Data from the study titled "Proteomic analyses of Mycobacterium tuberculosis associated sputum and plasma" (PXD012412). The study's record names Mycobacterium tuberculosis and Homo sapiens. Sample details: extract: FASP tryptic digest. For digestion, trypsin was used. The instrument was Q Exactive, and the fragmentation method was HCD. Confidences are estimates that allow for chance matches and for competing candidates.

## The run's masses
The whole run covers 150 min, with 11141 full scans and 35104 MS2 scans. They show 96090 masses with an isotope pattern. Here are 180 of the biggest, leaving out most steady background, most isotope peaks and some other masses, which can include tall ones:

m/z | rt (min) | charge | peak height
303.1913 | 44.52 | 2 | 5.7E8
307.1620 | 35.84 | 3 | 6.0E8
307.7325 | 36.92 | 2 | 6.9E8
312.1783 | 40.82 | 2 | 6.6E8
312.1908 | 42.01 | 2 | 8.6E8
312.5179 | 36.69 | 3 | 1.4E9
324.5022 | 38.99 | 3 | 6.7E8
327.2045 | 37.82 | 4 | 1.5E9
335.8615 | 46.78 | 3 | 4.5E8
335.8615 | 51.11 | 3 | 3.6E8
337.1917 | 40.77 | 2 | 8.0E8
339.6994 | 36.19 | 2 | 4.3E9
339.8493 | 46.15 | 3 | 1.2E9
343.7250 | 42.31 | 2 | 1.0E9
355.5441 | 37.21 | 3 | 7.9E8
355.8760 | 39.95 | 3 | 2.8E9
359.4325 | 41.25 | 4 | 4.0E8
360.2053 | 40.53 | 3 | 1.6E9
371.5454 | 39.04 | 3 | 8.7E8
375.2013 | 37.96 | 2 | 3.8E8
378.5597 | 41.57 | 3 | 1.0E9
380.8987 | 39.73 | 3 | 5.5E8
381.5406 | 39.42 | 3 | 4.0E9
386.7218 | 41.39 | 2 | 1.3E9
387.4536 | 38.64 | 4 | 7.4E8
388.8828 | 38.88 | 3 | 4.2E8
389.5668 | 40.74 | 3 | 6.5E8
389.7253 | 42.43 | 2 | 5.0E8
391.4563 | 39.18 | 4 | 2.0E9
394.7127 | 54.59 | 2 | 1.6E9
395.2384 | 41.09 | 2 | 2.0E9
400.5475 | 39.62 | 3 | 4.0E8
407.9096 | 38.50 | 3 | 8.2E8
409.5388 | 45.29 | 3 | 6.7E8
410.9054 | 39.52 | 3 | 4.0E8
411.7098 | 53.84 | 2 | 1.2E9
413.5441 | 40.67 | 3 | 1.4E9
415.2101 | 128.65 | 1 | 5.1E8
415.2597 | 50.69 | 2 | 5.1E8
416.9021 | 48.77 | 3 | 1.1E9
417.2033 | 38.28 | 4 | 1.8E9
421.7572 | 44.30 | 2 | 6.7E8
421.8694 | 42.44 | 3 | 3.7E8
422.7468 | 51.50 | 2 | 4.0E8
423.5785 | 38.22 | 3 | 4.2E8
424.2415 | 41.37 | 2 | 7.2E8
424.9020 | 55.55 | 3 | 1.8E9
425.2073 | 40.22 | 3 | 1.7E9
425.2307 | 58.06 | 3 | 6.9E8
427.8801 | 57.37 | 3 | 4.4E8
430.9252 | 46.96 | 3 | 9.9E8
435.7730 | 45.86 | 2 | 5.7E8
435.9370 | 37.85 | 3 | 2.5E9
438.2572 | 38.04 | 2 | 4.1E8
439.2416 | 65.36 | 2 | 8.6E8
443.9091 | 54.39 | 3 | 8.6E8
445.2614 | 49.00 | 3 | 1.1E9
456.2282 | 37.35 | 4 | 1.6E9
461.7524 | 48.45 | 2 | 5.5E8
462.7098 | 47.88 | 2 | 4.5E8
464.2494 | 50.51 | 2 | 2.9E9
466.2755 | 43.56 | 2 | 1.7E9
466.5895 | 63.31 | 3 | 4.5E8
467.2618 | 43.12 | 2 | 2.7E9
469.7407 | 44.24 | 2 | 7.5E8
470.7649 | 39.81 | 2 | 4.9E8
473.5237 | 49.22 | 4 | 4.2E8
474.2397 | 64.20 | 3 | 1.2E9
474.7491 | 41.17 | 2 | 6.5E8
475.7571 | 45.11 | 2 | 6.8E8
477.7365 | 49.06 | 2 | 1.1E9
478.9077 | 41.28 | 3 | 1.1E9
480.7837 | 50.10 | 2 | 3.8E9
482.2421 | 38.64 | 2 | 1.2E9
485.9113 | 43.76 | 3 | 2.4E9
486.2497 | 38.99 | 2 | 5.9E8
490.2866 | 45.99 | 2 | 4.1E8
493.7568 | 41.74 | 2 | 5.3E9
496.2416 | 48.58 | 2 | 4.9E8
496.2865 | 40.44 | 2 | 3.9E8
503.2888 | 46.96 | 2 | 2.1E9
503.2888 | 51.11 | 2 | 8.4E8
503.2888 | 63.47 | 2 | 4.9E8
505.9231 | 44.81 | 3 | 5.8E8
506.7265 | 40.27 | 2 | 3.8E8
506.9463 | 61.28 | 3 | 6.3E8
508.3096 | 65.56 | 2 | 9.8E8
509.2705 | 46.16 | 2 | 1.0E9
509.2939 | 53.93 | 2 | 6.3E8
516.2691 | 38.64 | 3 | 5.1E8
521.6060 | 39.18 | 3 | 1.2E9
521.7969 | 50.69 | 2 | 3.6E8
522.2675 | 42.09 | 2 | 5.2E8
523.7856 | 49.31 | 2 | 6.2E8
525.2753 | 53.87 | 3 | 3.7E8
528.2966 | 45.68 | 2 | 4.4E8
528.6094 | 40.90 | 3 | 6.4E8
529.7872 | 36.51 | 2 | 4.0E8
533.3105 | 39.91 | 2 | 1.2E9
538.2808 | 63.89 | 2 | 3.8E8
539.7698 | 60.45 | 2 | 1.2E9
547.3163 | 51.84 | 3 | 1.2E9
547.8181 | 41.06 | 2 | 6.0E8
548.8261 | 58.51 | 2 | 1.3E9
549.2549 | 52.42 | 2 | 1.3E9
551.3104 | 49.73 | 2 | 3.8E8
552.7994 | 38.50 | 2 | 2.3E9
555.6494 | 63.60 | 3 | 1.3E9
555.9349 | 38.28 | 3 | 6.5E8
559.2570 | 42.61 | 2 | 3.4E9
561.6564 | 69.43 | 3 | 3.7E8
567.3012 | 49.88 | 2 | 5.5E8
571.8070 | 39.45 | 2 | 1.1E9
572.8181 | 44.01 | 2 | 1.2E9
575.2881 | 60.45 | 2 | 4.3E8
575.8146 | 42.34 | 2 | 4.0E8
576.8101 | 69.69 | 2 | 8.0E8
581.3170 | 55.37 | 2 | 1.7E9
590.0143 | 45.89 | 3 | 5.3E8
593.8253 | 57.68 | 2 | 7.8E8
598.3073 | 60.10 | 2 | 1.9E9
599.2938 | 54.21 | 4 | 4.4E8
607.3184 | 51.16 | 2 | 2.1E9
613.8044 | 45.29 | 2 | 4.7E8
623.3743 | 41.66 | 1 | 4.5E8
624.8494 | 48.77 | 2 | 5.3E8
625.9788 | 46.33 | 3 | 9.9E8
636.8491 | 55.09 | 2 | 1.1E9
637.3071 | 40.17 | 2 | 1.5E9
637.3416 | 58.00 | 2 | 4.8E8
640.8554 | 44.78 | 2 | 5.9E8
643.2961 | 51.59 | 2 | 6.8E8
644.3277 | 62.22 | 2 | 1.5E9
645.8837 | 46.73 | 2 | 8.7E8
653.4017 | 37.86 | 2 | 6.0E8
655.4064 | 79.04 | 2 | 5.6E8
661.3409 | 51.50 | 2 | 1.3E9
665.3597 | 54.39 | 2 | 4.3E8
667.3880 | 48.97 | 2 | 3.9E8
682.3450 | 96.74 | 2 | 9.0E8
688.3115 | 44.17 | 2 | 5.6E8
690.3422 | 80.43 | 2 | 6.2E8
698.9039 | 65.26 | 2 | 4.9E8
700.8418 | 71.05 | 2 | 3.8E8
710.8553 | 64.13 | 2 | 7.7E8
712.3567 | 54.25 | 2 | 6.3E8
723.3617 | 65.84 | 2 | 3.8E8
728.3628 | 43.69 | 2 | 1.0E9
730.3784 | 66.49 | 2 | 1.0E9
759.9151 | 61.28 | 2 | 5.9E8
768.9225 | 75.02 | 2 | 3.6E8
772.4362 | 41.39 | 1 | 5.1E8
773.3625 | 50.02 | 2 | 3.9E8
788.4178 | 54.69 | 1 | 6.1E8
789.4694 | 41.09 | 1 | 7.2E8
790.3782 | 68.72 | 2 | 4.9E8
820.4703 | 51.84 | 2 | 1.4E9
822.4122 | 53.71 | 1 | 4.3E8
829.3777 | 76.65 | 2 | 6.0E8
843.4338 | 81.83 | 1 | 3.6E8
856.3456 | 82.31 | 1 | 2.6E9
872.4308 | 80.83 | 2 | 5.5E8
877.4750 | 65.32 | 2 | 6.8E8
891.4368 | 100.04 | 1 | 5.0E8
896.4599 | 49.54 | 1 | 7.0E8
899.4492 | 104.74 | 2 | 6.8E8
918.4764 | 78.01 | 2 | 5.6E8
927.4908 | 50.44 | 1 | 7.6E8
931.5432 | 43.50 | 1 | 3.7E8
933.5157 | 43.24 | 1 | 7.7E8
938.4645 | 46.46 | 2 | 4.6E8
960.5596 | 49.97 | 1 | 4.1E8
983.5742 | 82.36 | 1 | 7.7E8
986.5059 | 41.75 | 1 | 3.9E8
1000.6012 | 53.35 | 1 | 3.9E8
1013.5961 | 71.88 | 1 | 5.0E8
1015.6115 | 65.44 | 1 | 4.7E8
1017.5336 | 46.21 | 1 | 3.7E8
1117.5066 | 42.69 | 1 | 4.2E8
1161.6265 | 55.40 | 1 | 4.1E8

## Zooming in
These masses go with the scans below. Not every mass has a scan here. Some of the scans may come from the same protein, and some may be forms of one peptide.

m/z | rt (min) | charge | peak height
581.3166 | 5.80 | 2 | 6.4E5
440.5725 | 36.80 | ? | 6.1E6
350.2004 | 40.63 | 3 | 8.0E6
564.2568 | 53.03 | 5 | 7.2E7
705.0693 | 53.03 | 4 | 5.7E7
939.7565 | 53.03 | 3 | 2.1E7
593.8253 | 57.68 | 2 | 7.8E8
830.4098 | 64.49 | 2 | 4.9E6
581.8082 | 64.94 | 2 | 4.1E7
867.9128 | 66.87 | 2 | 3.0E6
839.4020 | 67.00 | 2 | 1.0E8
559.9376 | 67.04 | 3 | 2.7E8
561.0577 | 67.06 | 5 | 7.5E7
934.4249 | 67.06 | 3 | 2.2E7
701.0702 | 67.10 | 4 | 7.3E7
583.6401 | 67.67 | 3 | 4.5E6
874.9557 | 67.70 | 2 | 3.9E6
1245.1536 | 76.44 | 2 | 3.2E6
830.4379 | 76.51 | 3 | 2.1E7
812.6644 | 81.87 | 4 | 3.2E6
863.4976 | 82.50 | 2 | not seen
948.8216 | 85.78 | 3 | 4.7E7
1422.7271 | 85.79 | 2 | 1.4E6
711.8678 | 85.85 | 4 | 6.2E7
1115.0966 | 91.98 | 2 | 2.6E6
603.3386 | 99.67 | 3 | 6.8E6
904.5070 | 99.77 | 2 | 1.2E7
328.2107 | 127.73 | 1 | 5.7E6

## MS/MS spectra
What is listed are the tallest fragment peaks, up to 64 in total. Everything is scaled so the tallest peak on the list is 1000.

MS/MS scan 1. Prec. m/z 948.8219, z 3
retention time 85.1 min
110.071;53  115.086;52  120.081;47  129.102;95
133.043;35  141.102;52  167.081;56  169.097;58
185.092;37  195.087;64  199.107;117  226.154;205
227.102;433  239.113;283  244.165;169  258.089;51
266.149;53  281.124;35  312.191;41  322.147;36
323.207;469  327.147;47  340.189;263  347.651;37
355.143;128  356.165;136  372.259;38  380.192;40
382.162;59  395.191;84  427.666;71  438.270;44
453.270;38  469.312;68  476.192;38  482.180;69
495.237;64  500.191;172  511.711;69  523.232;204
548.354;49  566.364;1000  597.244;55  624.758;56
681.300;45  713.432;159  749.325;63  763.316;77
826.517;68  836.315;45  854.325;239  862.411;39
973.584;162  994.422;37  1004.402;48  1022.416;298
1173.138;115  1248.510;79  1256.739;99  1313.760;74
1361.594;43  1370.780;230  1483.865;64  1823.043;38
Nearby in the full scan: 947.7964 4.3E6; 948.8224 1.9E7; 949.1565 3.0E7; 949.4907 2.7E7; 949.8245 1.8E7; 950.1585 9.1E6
ID: THTC(cam)PPC(cam)PAPELLGGPSVFLFPPKPK (prob. 0.98)
From: Immunoglobulin gamma-1 heavy chain (P0DOX5) (or a close relative)
Fragment matches: y2 at 244.165 | y3 at 372.259 | y4 at 469.312 | y5 at 566.364 | y6 at 713.432 | y7 at 826.517 | y8 at 973.584 | y11 at 1256.739 | y12 at 1313.760 | y13 at 1370.780 | y14 at 1483.865 | y17 at 1823.043 | y22++ at 1173.138 | b2 at 239.113 | b4 at 500.191 | b5 at 597.244 | b6++ at 347.651 | b7 at 854.325 | b7++ at 427.666 | b8++ at 476.192 | b9 at 1022.416 | b9++ at 511.711 | b11 at 1248.510 | b11++ at 624.758 | b12 at 1361.594 | b12++ at 681.300 | y1-H2O at 129.102 | y2-H2O at 226.154 | b3-H2O at 322.147 | b4-H2O at 482.180 | b7-H2O at 836.315 | b9-H2O at 1004.402 | a9 at 994.422 | internal PA-CO at 141.102 | internal PS-H2O at 167.081 | internal PA at 169.097 | internal PS at 185.092 | internal PE-CO at 199.107 | internal PE at 227.102 | internal C(cam)P at 258.089 | internal PAP at 266.149 | internal PPK at 323.207 | internal C(cam)PP at 355.143 | internal PAPE at 395.191 | internal PELL at 453.270 | internal PPC(cam)PA at 523.232 | imm H at 110.071 | imm F at 120.081 | imm C(cam) at 133.043

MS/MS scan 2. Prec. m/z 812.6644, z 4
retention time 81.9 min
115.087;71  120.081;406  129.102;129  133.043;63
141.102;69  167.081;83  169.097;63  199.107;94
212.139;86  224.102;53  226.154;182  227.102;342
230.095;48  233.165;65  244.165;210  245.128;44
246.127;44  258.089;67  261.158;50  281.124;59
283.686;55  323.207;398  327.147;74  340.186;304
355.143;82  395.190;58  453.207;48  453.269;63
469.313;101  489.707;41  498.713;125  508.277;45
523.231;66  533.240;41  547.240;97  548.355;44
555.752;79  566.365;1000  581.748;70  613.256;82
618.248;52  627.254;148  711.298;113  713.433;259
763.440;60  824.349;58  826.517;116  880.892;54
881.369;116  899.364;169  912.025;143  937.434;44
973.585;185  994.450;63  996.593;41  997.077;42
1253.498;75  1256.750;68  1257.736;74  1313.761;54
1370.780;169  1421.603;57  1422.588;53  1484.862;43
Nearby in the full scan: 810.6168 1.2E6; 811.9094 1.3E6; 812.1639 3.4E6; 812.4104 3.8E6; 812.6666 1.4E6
Compared with scan 1, this peptide measures about 403.18 Da heavier. Shared peaks include scan 1's y2, y4, y5, y6, y7, y8, y12 and y13.
ID: C(cam)DKTHTC(cam)PPC(cam)PAPELLGGPSVFLFPPKPK (prob. 0.90)
From: Immunoglobulin gamma-1 heavy chain (P0DOX5) (or a close relative)
Fragment matches: y2 at 244.165 | y4 at 469.313 | y5 at 566.365 | y5++ at 283.686 | y6 at 713.433 | y7 at 826.517 | y8 at 973.585 | y12 at 1313.761 | y13 at 1370.780 | y17++ at 912.025 | y1-H2O at 129.102 | y2-H2O at 226.154 | a1 at 133.043 | internal PPK at 323.207 | internal PEL at 340.186 | internal C(cam)PP at 355.143 | internal PAPE at 395.190 | internal PELL at 453.269 | internal PAPEL at 508.277 | internal PPC(cam)PA at 523.231 | imm F at 120.081

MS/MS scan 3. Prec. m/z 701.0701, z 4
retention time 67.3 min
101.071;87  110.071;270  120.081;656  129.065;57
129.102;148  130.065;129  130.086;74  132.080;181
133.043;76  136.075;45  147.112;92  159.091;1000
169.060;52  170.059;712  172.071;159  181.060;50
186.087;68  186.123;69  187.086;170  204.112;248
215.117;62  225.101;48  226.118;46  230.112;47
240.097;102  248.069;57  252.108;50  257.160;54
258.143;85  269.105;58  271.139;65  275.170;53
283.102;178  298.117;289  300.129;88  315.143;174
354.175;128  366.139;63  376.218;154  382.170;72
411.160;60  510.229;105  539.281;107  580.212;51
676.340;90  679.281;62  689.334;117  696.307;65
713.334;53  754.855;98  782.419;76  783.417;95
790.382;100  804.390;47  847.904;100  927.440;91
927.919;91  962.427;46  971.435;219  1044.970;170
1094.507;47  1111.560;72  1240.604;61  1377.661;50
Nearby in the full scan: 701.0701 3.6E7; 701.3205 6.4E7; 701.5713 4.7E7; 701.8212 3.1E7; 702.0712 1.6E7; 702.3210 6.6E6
ID: WQQGNVFSC(cam)SVMHEALHNHYTQK (prob. 0.99)
From: Immunoglobulin gamma-1 heavy chain (P0DOX5) (or a close relative)
Fragment matches: y1 at 147.112 | y2 at 275.170 | y3 at 376.218 | y4 at 539.281 | y5 at 676.340 | y5+++ at 226.118 | y6 at 790.382 | y7 at 927.440 | y9 at 1111.560 | y10 at 1240.604 | y11 at 1377.661 | y11++ at 689.334 | y12++ at 754.855 | y13++ at 804.390 | y14++ at 847.904 | y15++ at 927.919 | y16++ at 971.435 | y17++ at 1044.970 | y18++ at 1094.507 | b2 at 315.143 | b6 at 713.334 | y1-H2O at 129.102 | y1-NH3 at 130.086 | y2-H2O at 257.160 | y2-NH3 at 258.143 | y16-H2O++ at 962.427 | b2-NH3 at 298.117 | b6-NH3 at 696.307 | internal GN at 172.071 | internal QG at 186.087 | internal TQ at 230.112 | internal SC(cam) at 248.069 | internal HN at 252.108 | internal MH at 269.105 | internal GNV at 271.139 | internal QGN at 300.129 | imm Q at 101.071 | imm H at 110.071 | imm F at 120.081 | imm C(cam) at 133.043 | imm Y at 136.075 | imm W at 159.091

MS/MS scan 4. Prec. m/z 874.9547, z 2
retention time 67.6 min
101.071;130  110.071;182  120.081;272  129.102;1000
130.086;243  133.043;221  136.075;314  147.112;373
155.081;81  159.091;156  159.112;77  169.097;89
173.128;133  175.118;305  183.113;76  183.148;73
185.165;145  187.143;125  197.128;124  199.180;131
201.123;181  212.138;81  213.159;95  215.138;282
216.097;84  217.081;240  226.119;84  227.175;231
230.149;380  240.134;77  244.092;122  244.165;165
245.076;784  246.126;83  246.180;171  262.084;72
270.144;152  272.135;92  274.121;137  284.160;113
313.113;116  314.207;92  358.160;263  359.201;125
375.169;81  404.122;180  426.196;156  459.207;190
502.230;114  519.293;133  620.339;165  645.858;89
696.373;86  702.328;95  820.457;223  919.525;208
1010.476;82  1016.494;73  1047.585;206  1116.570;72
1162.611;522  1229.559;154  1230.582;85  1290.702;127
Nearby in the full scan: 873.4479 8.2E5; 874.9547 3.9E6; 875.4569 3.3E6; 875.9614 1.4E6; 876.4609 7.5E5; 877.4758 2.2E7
ID: DELTKN(deam)QVSLTC(cam)LVK (prob. 0.99)
From: Immunoglobulin gamma-1 heavy chain (P0DOX5) (or a close relative)
Fragment matches: y1 at 147.112 | y2 at 246.180 | y4 at 519.293 | y5 at 620.339 | y7 at 820.457 | y8 at 919.525 | y9 at 1047.585 | y10 at 1162.611 | y11 at 1290.702 | y11++ at 645.858 | y12++ at 696.373 | b2 at 245.076 | b3 at 358.160 | b4 at 459.207 | b6 at 702.328 | b9 at 1016.494 | y1-H2O at 129.102 | y1-NH3 at 130.086 | a2 at 217.081 | internal LTC(cam) at 375.169 | imm Q at 101.071 | imm C(cam) at 133.043

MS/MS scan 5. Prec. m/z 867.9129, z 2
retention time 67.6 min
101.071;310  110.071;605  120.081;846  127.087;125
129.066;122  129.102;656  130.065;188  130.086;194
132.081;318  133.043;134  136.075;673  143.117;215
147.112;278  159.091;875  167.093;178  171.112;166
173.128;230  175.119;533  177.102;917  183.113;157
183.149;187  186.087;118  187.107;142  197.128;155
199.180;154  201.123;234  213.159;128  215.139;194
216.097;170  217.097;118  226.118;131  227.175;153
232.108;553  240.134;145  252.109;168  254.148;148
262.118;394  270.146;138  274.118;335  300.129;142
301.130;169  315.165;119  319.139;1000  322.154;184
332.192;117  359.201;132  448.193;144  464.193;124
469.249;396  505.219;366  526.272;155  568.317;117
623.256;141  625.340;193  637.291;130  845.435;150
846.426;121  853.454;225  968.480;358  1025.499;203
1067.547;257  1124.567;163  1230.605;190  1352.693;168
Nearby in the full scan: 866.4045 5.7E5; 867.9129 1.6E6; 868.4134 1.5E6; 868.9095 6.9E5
ID: (cam)-FNWYVDGVEVHNAK (prob. 0.75); alternatively another sequence or form (prob. 0.25)
From: Immunoglobulin gamma-1 heavy chain (P0DOX5) (or a close relative), if the peptide is right
Fragment matches: y1 at 147.112 | y3 at 332.192 | y4 at 469.249 | y5 at 568.317 | y8 at 853.454 | y9 at 968.480 | y10 at 1067.547 | y11 at 1230.605 | b2 at 319.139 | b3 at 505.219 | y1-H2O at 129.102 | y1-NH3 at 130.086 | y2-NH3 at 201.123 | y3-NH3 at 315.165 | b2-H2O at 301.130 | a1 at 177.102 | internal NA at 186.087 | internal HN at 252.109 | internal NWY at 464.193 | imm H at 110.071 | imm F at 120.081 | imm Y at 136.075 | imm W at 159.091

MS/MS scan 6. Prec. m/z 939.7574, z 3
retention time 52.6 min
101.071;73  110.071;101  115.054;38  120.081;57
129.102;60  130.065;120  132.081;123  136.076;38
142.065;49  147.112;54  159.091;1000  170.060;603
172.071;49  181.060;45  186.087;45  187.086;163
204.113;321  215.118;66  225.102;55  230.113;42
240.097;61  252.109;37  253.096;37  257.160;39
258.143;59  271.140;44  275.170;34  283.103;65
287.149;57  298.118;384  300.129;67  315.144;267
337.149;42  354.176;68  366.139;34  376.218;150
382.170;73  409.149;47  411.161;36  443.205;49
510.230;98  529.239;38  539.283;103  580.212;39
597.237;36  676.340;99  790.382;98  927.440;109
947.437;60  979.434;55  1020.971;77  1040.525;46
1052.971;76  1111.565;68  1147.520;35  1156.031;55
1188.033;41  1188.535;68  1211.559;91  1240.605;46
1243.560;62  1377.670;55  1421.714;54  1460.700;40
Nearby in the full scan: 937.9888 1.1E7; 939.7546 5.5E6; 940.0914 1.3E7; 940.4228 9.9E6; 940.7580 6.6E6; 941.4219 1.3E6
Compared with scan 3, the neutral mass is about 16.00 Da heavier. Recurring here: that scan's y3, y4, y5, y6, y7, y9, y10 and y11. Shifted by that mass, divided by the ion's charge: scan 3's y16++ to 979.434, y17++ to 1052.971.
ID: WQQGNVFSC(cam)SVM(ox)HEALHNHYTQK (prob. 0.99)
From: Immunoglobulin gamma-1 heavy chain (P0DOX5) (or a close relative)
Fragment matches: y1 at 147.112 | y2 at 275.170 | y3 at 376.218 | y4 at 539.283 | y5 at 676.340 | y6 at 790.382 | y7 at 927.440 | y8 at 1040.525 | y9 at 1111.565 | y10 at 1240.605 | y11 at 1377.670 | y16++ at 979.434 | y17++ at 1052.971 | y20++ at 1188.033 | b2 at 315.144 | b3 at 443.205 | b8 at 947.437 | y1-H2O at 129.102 | y2-H2O at 257.160 | y2-NH3 at 258.143 | y12-CH4SO at 1460.700 | y17-CH4SO++ at 1020.971 | y20-CH4SO++ at 1156.031 | y21-NH3++ at 1243.560 | b2-NH3 at 298.118 | b5-NH3 at 597.237 | a2 at 287.149 | internal GN at 172.071 | internal QG at 186.087 | internal TQ at 230.113 | internal HN at 252.109 | internal GNV at 271.140 | internal QGN at 300.129 | imm Q at 101.071 | imm H at 110.071 | imm F at 120.081 | imm Y at 136.076 | imm W at 159.091 | y20++ iso1 at 1188.535

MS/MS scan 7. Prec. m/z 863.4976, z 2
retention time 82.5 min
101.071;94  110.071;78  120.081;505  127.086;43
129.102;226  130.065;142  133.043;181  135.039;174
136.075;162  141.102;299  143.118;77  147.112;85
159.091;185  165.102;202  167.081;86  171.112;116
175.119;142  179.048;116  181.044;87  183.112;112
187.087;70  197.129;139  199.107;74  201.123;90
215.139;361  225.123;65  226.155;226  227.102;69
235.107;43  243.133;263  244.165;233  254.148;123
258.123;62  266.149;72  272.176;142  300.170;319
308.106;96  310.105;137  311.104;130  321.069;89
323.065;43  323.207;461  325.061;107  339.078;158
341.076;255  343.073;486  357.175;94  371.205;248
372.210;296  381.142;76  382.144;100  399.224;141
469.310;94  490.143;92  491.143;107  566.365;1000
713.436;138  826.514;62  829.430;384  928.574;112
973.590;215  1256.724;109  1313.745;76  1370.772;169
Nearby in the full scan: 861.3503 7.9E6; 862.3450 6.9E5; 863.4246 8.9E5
Compared with scan 1, this peptide measures about 1118.46 Da lighter. Recurring here: that scan's y4, y5, y6, y7, y8, y11, y12 and y13. Moved by the same mass: that scan's b12 to 243.133 (b2 here).
ID: ELLGGPSVFLFPPKPK (prob. 0.85); alternatively ELLGGPSVFIFPPKPK (prob. 0.15)
From: Immunoglobulin gamma-1 heavy chain (P0DOX5) (or a close relative)
Fragment matches, assuming the first: y1 at 147.112 | y2 at 244.165 | y4 at 469.310 | y5 at 566.365 | y6 at 713.436 | y7 at 826.514 | y8 at 973.590 | y11 at 1256.724 | y12 at 1313.745 | y13 at 1370.772 | b2 at 243.133 | y1-H2O at 129.102 | y2-H2O at 226.155 | b2-H2O at 225.123 | a2 at 215.139 | internal PPK at 323.207 | imm F at 120.081

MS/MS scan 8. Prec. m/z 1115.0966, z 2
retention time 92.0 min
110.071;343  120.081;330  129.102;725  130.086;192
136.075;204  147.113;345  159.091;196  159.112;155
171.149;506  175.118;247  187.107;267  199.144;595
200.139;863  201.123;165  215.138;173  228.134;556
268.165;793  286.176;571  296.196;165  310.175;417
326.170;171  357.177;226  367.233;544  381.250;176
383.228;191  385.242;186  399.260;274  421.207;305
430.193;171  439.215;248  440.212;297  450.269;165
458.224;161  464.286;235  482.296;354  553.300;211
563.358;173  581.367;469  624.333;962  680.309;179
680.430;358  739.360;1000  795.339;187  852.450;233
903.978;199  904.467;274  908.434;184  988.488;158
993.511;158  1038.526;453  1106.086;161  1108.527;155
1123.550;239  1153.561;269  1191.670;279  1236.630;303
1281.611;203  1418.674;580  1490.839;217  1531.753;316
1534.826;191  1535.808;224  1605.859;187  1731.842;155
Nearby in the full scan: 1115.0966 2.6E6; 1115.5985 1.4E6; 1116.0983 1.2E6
ID: VVSVLTVLHQDWLN(deam)GKEYK (prob. 0.99)
From: Immunoglobulin gamma-1 heavy chain (P0DOX5) (or a close relative)
Fragment matches: y1 at 147.113 | y2 at 310.175 | y3 at 439.215 | y5 at 624.333 | y6 at 739.360 | y7 at 852.450 | y8 at 1038.526 | y9 at 1153.561 | y10 at 1281.611 | y11 at 1418.674 | y12 at 1531.753 | b2 at 199.144 | b3 at 286.176 | b4 at 385.242 | b11 at 1191.670 | b13 at 1490.839 | b14 at 1605.859 | y1-H2O at 129.102 | y1-NH3 at 130.086 | y3-H2O at 421.207 | b3-H2O at 268.165 | b4-H2O at 367.233 | b6-H2O at 581.367 | b7-H2O at 680.430 | a2 at 171.149 | precursor-H2O++ at 1106.086 | internal VS-CO at 159.112 | internal VS at 187.107 | internal TV at 201.123 | internal LT at 215.138 | internal VSVL at 399.260 | internal N(deam)GKE at 430.193 | imm H at 110.071 | imm Y at 136.075 | imm W at 159.091

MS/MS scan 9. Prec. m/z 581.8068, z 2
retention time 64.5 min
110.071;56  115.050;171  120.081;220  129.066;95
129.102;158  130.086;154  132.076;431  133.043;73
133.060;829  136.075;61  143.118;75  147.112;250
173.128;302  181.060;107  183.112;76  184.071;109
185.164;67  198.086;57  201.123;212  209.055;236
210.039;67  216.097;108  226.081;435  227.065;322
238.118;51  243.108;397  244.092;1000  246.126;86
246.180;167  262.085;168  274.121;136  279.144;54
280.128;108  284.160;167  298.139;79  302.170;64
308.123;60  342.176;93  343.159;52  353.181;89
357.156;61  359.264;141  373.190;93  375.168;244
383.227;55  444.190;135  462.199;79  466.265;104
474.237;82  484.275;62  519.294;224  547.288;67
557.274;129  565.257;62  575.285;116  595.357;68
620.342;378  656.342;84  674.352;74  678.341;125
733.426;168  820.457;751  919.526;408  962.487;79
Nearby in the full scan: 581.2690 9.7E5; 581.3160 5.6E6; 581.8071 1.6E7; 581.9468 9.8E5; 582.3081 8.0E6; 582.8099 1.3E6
Relative to scan 4, this peptide measures about 586.30 Da lighter. Recurring here: that scan's y1, y2, y4, y5, y7 and y8.
ID: N(deam)QVSLTC(cam)LVK (prob. 0.90); alternatively NQ(deam)VSLTC(cam)LVK (prob. 0.05)
From: Immunoglobulin gamma-1 heavy chain (P0DOX5) (or a close relative)
Fragment matches, assuming the first: y1 at 147.112 | y2 at 246.180 | y3 at 359.264 | y4 at 519.294 | y5 at 620.342 | y6 at 733.426 | y7 at 820.457 | y8 at 919.526 | b2 at 244.092 | b3 at 343.159 | y1-H2O at 129.102 | y1-NH3 at 130.086 | b2-H2O at 226.081 | b2-NH3 at 227.065 | a2 at 216.097 | internal SL-CO at 173.128 | internal SL-H2O at 183.112 | internal SL at 201.123 | internal C(cam)L-CO at 246.126 | internal TC(cam) at 262.085 | internal C(cam)L at 274.121 | internal SLT-H2O at 284.160 | internal SLT at 302.170 | internal LTC(cam)-H2O at 357.156 | internal C(cam)LV at 373.190 | internal LTC(cam) at 375.168 | internal SLTC(cam) at 462.199 | internal TC(cam)LV at 474.237 | imm C(cam) at 133.043

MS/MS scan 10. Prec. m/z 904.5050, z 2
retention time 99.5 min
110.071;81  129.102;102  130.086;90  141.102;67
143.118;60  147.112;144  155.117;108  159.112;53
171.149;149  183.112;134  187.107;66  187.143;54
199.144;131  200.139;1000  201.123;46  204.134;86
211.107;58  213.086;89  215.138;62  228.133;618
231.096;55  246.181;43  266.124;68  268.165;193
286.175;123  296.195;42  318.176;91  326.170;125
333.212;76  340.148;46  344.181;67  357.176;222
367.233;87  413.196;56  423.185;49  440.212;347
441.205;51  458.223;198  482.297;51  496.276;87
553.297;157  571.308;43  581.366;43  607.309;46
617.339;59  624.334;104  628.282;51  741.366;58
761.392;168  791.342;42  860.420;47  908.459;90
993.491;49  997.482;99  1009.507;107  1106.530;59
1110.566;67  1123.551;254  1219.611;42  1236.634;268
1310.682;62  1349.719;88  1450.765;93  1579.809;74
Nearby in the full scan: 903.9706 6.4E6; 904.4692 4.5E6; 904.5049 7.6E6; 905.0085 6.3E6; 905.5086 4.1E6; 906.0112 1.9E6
Against scan 8, this peptide measures about 421.18 Da lighter. Recurring here: that scan's b2, b3 and y1. Shifted by that mass: scan 8's y6 to 318.176 (y3 here), y8 to 617.339 (y5 here), y10 to 860.420 (y7 here), y11 to 997.482 (y8 here), y12 to 1110.566 (y9 here).
ID: VVSVLTVLHQDWLNGK (prob. 0.99)
From: Immunoglobulin gamma-1 heavy chain (P0DOX5) (or a close relative)
Fragment matches: y1 at 147.112 | y2 at 204.134 | y3 at 318.176 | y5 at 617.339 | y7 at 860.420 | y8 at 997.482 | y9 at 1110.566 | y11 at 1310.682 | b2 at 199.144 | b3 at 286.175 | y1-H2O at 129.102 | y1-NH3 at 130.086 | y2-NH3 at 187.107 | b3-H2O at 268.165 | b4-H2O at 367.233 | b6-H2O at 581.366 | a2 at 171.149 | imm H at 110.071

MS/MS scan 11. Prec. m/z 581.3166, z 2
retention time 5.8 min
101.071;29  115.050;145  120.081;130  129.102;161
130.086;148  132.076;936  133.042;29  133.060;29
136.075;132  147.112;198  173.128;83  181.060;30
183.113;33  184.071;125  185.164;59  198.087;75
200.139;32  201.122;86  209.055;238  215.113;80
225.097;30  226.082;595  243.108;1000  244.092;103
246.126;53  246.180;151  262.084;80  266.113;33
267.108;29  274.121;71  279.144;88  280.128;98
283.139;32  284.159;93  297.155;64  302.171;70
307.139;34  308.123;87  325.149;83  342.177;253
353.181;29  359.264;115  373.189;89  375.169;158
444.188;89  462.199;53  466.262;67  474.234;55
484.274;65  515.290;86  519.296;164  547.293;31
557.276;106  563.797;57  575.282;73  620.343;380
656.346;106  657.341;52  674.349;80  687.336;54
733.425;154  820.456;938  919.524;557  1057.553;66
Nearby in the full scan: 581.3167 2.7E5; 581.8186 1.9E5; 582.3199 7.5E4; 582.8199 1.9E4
Against scan 9, this peptide measures about 0.98 Da lighter. Recurring here: that scan's y1, y2, y3, y4, y5, y6, y7 and y8. Moved by the same mass: that scan's b2 to 243.108, b3 to 342.177.
ID: NQVSLTC(cam)LVK (prob. 0.99)
From: Immunoglobulin gamma-1 heavy chain (P0DOX5) (or a close relative)
Fragment matches: y1 at 147.112 | y2 at 246.180 | y3 at 359.264 | y4 at 519.296 | y5 at 620.343 | y6 at 733.425 | y7 at 820.456 | y8 at 919.524 | b2 at 243.108 | b3 at 342.177 | y1-H2O at 129.102 | y1-NH3 at 130.086 | y9-H2O++ at 515.290 | b2-H2O at 225.097 | b2-NH3 at 226.082 | b3-NH3 at 325.149 | a2 at 215.113 | internal SL-CO at 173.128 | internal SL-H2O at 183.113 | internal SL at 201.122 | internal C(cam)L-CO at 246.126 | internal TC(cam) at 262.084 | internal C(cam)L at 274.121 | internal SLT-H2O at 284.159 | internal SLT at 302.171 | internal C(cam)LV at 373.189 | internal LTC(cam) at 375.169 | internal SLTC(cam) at 462.199 | internal TC(cam)LV at 474.234 | imm Q at 101.071 | imm C(cam) at 133.042

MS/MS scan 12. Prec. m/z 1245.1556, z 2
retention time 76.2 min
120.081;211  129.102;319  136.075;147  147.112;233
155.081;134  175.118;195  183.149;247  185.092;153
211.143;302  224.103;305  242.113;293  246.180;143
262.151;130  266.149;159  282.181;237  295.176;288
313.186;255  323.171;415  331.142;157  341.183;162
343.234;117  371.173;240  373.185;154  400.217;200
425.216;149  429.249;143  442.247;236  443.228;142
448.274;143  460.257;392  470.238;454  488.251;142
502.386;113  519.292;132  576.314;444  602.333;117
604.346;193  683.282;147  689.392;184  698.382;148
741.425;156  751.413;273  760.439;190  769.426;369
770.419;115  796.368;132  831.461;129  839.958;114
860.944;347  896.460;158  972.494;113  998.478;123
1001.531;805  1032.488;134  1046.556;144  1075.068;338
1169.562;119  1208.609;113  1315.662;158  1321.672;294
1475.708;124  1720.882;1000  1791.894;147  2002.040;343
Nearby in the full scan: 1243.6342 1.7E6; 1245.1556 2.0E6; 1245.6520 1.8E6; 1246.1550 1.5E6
ID: GPSVFPLAPSSKSTSGGTAALGC(cam)LVK (prob. 0.99)
From: Immunoglobulin gamma-1 heavy chain (P0DOX5) (or a close relative)
Fragment matches: y1 at 147.112 | y2 at 246.180 | y4 at 519.292 | y5 at 576.314 | y6 at 689.392 | y7 at 760.439 | y8 at 831.461 | y11 at 1046.556 | y14 at 1321.672 | y18 at 1720.882 | y18++ at 860.944 | y19 at 1791.894 | y19++ at 896.460 | y21 at 2002.040 | y21++ at 1001.531 | y22++ at 1075.068 | b2 at 155.081 | b3 at 242.113 | b4 at 341.183 | b5 at 488.251 | b7 at 698.382 | b8 at 769.426 | y1-H2O at 129.102 | b3-H2O at 224.103 | b4-H2O at 323.171 | b5-H2O at 470.238 | b8-H2O at 751.413 | a4 at 313.186 | a5 at 460.257 | a8 at 741.425 | internal PL-CO at 183.149 | internal PS at 185.092 | internal PL at 211.143 | internal PLA at 282.181 | internal LGC(cam) at 331.142 | internal PSSK at 400.217 | internal FPLA at 429.249 | imm F at 120.081

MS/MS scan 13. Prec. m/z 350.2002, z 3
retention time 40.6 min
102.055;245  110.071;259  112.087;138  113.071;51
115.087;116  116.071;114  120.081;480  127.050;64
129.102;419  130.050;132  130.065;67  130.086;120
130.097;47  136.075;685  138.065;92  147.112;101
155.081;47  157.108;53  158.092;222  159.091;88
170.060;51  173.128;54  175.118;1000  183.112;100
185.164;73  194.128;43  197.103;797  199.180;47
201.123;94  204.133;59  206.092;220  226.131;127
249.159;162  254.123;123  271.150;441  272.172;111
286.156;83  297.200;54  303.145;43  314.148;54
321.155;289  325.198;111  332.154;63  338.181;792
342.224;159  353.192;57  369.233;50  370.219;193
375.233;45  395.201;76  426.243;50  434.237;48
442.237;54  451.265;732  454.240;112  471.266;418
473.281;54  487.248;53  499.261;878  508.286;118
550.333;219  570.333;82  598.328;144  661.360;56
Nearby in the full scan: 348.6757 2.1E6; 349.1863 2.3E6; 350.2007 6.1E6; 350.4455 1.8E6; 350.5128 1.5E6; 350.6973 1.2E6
ID: (cam)-GRVEVLYR (prob. 0.70); alternatively another sequence or form (prob. 0.30)
From: Scavenger receptor cysteine-rich domain-containing protein DMBT1 (DMBT1, Q9UGM3), if the peptide is right
Fragment matches: y1 at 175.118 | y2 at 338.181 | y3 at 451.265 | y4 at 550.333 | b2 at 271.150 | b3 at 370.219 | b4 at 499.261 | b5 at 598.328 | y1-H2O at 157.108 | y1-NH3 at 158.092 | y2-NH3 at 321.155 | y3-NH3 at 434.237 | y5-H2O at 661.360 | b2-NH3 at 254.123 | b3-NH3 at 353.192 | a3 at 342.224 | a4 at 471.266 | a5 at 570.333 | imm E at 102.055 | imm R-NH3 at 112.087 | imm Y at 136.075

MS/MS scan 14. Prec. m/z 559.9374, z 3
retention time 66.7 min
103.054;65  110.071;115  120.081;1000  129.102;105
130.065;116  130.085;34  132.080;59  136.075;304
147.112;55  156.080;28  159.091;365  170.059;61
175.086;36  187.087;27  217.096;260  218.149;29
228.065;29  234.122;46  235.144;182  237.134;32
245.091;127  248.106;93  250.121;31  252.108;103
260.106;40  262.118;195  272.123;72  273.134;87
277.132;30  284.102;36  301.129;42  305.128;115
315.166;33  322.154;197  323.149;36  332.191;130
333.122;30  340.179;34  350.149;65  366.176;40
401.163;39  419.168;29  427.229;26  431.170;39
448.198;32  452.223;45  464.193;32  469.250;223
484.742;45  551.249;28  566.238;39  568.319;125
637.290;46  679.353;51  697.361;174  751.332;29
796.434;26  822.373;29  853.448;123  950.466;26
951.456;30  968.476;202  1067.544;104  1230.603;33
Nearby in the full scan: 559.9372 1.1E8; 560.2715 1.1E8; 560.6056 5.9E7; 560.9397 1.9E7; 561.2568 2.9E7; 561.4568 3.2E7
ID: FNWYVDGVEVHNAK (prob. 0.99)
From: Immunoglobulin gamma-1 heavy chain (P0DOX5) (or a close relative)
Fragment matches: y1 at 147.112 | y2 at 218.149 | y3 at 332.191 | y4 at 469.250 | y5 at 568.319 | y6 at 697.361 | y7 at 796.434 | y8 at 853.448 | y8++ at 427.229 | y9 at 968.476 | y9++ at 484.742 | y10 at 1067.544 | y11 at 1230.603 | b2 at 262.118 | b3 at 448.198 | y1-H2O at 129.102 | y1-NH3 at 130.085 | y3-NH3 at 315.166 | y4-NH3 at 452.223 | y6-H2O at 679.353 | y6-H2O++ at 340.179 | y9-H2O at 950.466 | y9-NH3 at 951.456 | b2-NH3 at 245.091 | b3-NH3 at 431.170 | a2 at 234.122 | internal VH at 237.134 | internal HN at 252.108 | internal VDG at 272.123 | internal NW-CO at 273.134 | internal NW at 301.129 | internal WY-CO at 322.154 | internal WY at 350.149 | internal EVH at 366.176 | internal DGVE at 401.163 | internal NWY at 464.193 | imm H at 110.071 | imm F at 120.081 | imm Y at 136.075 | imm W at 159.091

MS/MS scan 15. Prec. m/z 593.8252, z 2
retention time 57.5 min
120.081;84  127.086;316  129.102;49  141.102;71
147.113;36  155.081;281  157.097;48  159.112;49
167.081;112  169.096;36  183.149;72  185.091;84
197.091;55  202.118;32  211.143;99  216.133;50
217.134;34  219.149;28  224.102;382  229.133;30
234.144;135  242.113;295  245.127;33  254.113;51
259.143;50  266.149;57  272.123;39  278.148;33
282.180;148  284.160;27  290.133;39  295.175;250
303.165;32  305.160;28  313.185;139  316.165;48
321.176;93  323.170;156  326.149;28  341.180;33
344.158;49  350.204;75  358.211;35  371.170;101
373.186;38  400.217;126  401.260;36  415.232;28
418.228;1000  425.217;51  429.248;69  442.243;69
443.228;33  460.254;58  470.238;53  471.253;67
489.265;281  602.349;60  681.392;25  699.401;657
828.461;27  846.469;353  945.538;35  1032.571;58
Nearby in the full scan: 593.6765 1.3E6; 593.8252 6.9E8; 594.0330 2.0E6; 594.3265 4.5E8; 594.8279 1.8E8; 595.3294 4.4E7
Against scan 12, the neutral mass is about 1302.66 Da lighter. Recurring here: that scan's b2, b3, b4 and y1. Moved by the same mass, divided by the ion's charge: that scan's y18 to 418.228 (y4 here), y21++ to 350.204 (y7++ here).
ID: GPSVFPLAPSSK (prob. 0.99)
From: Immunoglobulin gamma-1 heavy chain (P0DOX5) (or a close relative)
Fragment matches: y1 at 147.113 | y2 at 234.144 | y3 at 321.176 | y4 at 418.228 | y5 at 489.265 | y6 at 602.349 | y7 at 699.401 | y7++ at 350.204 | y8 at 846.469 | y9 at 945.538 | y10 at 1032.571 | b2 at 155.081 | b3 at 242.113 | b4 at 341.180 | y1-H2O at 129.102 | y2-H2O at 216.133 | y3-H2O at 303.165 | y4-H2O at 400.217 | y5-H2O at 471.253 | y7-H2O at 681.392 | y8-H2O at 828.461 | b3-H2O at 224.102 | b4-H2O at 323.170 | b5-H2O at 470.238 | a2 at 127.086 | a4 at 313.185 | internal AP-CO at 141.102 | internal PS-CO at 157.097 | internal PS-H2O at 167.081 | internal AP at 169.096 | internal PL-CO at 183.149 | internal PS at 185.091 | internal PL at 211.143 | internal FP-CO at 217.134 | internal FP at 245.127 | internal PSS-H2O at 254.113 | internal PSV-H2O at 266.149 | internal PSS at 272.123 | internal PLA at 282.180 | internal PSV at 284.160 | internal FPL at 358.211 | internal FPLA at 429.248 | imm F at 120.081

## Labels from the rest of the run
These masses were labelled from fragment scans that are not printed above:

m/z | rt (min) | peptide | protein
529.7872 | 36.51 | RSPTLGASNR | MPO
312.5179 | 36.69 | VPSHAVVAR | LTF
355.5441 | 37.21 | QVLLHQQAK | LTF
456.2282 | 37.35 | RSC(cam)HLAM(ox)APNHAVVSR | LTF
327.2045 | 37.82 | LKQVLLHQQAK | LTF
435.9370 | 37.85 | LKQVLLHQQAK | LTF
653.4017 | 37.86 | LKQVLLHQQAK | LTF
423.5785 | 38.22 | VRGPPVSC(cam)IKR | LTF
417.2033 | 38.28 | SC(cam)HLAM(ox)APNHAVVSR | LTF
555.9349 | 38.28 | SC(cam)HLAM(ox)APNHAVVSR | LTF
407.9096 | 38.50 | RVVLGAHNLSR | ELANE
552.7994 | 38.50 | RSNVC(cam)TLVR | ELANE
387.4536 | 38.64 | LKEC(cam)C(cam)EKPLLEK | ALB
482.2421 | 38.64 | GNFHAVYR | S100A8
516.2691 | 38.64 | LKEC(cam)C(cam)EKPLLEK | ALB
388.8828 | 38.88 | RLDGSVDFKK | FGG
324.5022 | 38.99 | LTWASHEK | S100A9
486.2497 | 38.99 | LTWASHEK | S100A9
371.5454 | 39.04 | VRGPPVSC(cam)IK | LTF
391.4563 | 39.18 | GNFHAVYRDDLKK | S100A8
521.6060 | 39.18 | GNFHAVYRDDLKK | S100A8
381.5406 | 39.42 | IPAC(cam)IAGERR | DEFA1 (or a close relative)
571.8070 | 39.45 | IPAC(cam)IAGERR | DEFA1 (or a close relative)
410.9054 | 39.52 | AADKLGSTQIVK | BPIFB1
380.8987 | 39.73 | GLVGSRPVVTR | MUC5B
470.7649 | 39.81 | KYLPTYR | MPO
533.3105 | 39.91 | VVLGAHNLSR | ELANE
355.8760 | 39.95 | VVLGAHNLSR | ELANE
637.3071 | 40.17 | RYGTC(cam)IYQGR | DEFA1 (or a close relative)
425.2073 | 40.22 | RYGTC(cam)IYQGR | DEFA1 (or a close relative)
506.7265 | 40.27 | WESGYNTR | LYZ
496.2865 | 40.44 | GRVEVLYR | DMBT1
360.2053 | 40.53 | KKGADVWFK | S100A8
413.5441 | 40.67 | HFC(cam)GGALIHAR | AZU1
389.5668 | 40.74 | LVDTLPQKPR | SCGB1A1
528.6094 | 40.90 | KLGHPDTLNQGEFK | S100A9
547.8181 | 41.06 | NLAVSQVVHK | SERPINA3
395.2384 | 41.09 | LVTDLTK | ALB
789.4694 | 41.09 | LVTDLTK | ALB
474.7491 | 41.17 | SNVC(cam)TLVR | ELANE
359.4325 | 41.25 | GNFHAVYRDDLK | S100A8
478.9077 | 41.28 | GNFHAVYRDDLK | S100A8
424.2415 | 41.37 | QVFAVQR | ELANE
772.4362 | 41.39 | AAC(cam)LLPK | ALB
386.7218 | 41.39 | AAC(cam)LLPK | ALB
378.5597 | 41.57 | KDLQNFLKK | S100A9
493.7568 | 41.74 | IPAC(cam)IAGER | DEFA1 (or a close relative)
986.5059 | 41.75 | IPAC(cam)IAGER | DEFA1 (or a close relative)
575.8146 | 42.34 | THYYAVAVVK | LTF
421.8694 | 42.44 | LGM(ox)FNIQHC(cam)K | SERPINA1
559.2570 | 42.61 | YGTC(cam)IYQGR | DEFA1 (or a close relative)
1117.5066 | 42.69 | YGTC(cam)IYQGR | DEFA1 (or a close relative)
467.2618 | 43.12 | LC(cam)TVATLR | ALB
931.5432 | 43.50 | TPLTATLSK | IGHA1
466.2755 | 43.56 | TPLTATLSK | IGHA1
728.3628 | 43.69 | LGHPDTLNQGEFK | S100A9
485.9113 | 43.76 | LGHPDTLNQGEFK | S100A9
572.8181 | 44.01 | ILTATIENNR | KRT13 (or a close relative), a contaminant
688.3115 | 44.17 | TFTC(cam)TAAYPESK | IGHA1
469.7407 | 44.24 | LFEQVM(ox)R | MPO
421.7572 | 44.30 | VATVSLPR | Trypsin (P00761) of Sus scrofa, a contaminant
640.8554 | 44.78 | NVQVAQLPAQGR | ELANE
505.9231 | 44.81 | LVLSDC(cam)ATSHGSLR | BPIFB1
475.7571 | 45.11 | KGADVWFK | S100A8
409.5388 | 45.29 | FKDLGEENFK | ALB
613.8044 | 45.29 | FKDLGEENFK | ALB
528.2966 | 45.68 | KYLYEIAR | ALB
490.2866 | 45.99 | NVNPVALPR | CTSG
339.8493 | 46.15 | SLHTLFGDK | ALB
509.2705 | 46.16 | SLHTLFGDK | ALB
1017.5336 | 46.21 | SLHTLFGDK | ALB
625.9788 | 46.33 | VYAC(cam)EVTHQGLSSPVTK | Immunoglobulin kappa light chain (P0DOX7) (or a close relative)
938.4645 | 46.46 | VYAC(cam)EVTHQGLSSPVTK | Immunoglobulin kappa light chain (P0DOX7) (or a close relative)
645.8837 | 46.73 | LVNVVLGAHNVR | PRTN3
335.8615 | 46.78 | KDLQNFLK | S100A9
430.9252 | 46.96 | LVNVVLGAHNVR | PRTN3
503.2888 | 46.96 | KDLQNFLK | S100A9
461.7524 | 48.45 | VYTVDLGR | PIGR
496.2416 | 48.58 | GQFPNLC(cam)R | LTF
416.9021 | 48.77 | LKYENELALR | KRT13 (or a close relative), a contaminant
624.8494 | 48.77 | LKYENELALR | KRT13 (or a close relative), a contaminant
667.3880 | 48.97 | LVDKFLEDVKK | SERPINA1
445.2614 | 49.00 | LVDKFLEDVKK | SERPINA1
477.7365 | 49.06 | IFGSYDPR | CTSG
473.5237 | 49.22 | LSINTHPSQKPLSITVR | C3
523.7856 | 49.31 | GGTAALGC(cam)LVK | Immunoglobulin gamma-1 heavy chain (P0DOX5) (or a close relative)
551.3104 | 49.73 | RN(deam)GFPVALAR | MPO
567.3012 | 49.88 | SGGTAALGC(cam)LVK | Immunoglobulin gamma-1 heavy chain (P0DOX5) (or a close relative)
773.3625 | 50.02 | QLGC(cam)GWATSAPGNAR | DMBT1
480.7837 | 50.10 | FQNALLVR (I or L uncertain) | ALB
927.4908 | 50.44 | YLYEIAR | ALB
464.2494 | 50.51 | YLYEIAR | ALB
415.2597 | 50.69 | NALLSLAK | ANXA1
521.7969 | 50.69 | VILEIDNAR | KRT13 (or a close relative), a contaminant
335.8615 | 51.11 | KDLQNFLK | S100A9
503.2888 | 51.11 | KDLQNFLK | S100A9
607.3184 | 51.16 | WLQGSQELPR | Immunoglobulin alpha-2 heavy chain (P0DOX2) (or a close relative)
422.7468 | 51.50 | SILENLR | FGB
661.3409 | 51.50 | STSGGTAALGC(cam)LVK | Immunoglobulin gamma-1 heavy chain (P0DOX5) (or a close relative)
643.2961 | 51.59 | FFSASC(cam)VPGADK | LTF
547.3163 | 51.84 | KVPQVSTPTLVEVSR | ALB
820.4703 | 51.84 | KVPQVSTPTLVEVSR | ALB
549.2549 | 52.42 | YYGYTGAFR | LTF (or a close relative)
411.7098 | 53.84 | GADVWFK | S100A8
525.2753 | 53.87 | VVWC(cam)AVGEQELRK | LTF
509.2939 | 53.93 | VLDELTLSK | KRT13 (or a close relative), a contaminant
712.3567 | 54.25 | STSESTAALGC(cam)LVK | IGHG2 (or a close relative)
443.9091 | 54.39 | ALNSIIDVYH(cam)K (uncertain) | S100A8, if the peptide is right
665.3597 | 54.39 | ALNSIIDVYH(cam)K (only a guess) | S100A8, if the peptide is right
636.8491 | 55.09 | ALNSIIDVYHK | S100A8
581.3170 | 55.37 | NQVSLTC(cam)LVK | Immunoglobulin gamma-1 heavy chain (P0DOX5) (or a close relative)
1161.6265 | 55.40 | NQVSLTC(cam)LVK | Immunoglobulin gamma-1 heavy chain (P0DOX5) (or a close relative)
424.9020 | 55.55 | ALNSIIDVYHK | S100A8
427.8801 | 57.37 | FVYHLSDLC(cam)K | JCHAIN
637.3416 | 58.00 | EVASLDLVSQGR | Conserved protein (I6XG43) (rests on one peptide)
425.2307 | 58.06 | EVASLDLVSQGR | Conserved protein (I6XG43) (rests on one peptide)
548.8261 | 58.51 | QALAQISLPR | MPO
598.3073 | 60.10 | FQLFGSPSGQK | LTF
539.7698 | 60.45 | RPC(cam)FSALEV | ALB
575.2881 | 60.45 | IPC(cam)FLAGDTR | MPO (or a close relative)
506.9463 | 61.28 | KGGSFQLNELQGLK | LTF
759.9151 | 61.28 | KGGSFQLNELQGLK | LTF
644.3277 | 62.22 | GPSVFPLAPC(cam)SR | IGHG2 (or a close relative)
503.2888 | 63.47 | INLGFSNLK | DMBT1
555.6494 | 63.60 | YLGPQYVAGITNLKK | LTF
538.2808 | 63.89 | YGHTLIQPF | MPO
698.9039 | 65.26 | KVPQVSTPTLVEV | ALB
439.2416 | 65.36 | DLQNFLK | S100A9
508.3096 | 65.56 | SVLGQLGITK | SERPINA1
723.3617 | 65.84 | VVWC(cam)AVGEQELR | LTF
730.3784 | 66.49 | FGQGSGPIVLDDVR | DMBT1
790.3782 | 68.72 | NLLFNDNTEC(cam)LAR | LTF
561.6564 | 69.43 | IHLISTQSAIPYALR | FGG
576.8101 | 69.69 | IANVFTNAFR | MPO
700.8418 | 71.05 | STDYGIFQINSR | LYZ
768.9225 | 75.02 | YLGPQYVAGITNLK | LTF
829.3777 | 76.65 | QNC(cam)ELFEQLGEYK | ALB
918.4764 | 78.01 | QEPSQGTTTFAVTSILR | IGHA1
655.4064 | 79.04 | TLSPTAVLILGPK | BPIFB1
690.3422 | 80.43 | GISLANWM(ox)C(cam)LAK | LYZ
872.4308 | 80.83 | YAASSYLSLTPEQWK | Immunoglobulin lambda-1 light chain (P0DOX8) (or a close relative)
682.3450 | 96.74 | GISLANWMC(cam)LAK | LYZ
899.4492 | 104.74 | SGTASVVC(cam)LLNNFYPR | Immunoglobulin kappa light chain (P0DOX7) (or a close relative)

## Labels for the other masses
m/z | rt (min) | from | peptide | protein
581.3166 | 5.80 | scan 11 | NQVSLTC(cam)LVK | Immunoglobulin gamma-1 heavy chain (P0DOX5) (or a close relative)
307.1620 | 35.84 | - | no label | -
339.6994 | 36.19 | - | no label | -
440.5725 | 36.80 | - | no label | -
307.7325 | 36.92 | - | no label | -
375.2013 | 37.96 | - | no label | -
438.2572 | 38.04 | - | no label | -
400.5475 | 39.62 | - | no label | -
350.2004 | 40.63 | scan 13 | (cam)-GRVEVLYR (uncertain) | DMBT1, if the peptide is right
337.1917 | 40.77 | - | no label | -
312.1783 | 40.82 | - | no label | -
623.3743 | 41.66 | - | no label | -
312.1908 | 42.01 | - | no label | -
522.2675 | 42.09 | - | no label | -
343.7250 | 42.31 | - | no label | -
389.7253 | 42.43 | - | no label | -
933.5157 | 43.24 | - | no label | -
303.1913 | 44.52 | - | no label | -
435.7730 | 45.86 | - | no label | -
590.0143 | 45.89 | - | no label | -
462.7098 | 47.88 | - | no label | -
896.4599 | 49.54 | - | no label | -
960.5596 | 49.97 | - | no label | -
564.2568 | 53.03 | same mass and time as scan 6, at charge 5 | WQQGNVFSC(cam)SVM(ox)HEALHNHYTQK | Immunoglobulin gamma-1 heavy chain (P0DOX5) (or a close relative)
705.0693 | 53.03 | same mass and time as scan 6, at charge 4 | WQQGNVFSC(cam)SVM(ox)HEALHNHYTQK | Immunoglobulin gamma-1 heavy chain (P0DOX5) (or a close relative)
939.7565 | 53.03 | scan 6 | WQQGNVFSC(cam)SVM(ox)HEALHNHYTQK | Immunoglobulin gamma-1 heavy chain (P0DOX5) (or a close relative)
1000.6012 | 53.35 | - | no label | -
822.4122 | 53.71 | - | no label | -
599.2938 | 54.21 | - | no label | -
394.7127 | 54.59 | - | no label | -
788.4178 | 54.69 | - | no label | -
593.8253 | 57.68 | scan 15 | GPSVFPLAPSSK | Immunoglobulin gamma-1 heavy chain (P0DOX5) (or a close relative)
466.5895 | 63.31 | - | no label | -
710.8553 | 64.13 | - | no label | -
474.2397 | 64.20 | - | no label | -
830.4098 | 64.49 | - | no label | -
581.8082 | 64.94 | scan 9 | N(deam)QVSLTC(cam)LVK (site uncertain) | Immunoglobulin gamma-1 heavy chain (P0DOX5) (or a close relative)
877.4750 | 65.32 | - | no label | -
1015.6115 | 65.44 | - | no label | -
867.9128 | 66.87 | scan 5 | (cam)-FNWYVDGVEVHNAK (uncertain) | Immunoglobulin gamma-1 heavy chain (P0DOX5) (or a close relative), if the peptide is right
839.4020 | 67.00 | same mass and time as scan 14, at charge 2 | FNWYVDGVEVHNAK | Immunoglobulin gamma-1 heavy chain (P0DOX5) (or a close relative)
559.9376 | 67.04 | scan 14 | FNWYVDGVEVHNAK | Immunoglobulin gamma-1 heavy chain (P0DOX5) (or a close relative)
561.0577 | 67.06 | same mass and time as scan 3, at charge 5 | WQQGNVFSC(cam)SVMHEALHNHYTQK | Immunoglobulin gamma-1 heavy chain (P0DOX5) (or a close relative)
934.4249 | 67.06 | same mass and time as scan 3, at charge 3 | WQQGNVFSC(cam)SVMHEALHNHYTQK | Immunoglobulin gamma-1 heavy chain (P0DOX5) (or a close relative)
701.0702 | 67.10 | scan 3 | WQQGNVFSC(cam)SVMHEALHNHYTQK | Immunoglobulin gamma-1 heavy chain (P0DOX5) (or a close relative)
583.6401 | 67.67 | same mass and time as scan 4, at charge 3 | DELTKN(deam)QVSLTC(cam)LVK | Immunoglobulin gamma-1 heavy chain (P0DOX5) (or a close relative)
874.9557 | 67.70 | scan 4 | DELTKN(deam)QVSLTC(cam)LVK | Immunoglobulin gamma-1 heavy chain (P0DOX5) (or a close relative)
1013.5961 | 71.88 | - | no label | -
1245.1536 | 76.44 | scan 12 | GPSVFPLAPSSKSTSGGTAALGC(cam)LVK | Immunoglobulin gamma-1 heavy chain (P0DOX5) (or a close relative)
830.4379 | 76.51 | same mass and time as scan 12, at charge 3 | GPSVFPLAPSSKSTSGGTAALGC(cam)LVK | Immunoglobulin gamma-1 heavy chain (P0DOX5) (or a close relative)
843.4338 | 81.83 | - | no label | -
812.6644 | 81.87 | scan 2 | C(cam)DKTHTC(cam)PPC(cam)PAPELLGGPSVFLFPPKPK | Immunoglobulin gamma-1 heavy chain (P0DOX5) (or a close relative)
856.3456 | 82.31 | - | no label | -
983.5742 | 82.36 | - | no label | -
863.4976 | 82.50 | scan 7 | ELLGGPSVFLFPPKPK | Immunoglobulin gamma-1 heavy chain (P0DOX5) (or a close relative)
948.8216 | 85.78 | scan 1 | THTC(cam)PPC(cam)PAPELLGGPSVFLFPPKPK | Immunoglobulin gamma-1 heavy chain (P0DOX5) (or a close relative)
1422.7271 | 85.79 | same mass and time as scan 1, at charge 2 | THTC(cam)PPC(cam)PAPELLGGPSVFLFPPKPK | Immunoglobulin gamma-1 heavy chain (P0DOX5) (or a close relative)
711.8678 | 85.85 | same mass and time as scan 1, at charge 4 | THTC(cam)PPC(cam)PAPELLGGPSVFLFPPKPK | Immunoglobulin gamma-1 heavy chain (P0DOX5) (or a close relative)
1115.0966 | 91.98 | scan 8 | VVSVLTVLHQDWLN(deam)GKEYK | Immunoglobulin gamma-1 heavy chain (P0DOX5) (or a close relative)
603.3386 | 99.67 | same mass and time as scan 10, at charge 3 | VVSVLTVLHQDWLNGK | Immunoglobulin gamma-1 heavy chain (P0DOX5) (or a close relative)
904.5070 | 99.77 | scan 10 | VVSVLTVLHQDWLNGK | Immunoglobulin gamma-1 heavy chain (P0DOX5) (or a close relative)
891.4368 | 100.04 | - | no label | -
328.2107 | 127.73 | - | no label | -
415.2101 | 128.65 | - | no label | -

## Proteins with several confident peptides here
- Scans 1, 2, 3, 4, 6, 7, 8, 9, 10, 11, 12, 14 and 15: 11 peptides of Immunoglobulin gamma-1 heavy chain (P0DOX5). These scans cover residues 124-149, 222-250, 277-290, 304-322, 358-372 and 419-441 of its 449 residues. Each could also come from a close relative. Scan 5 may belong here too.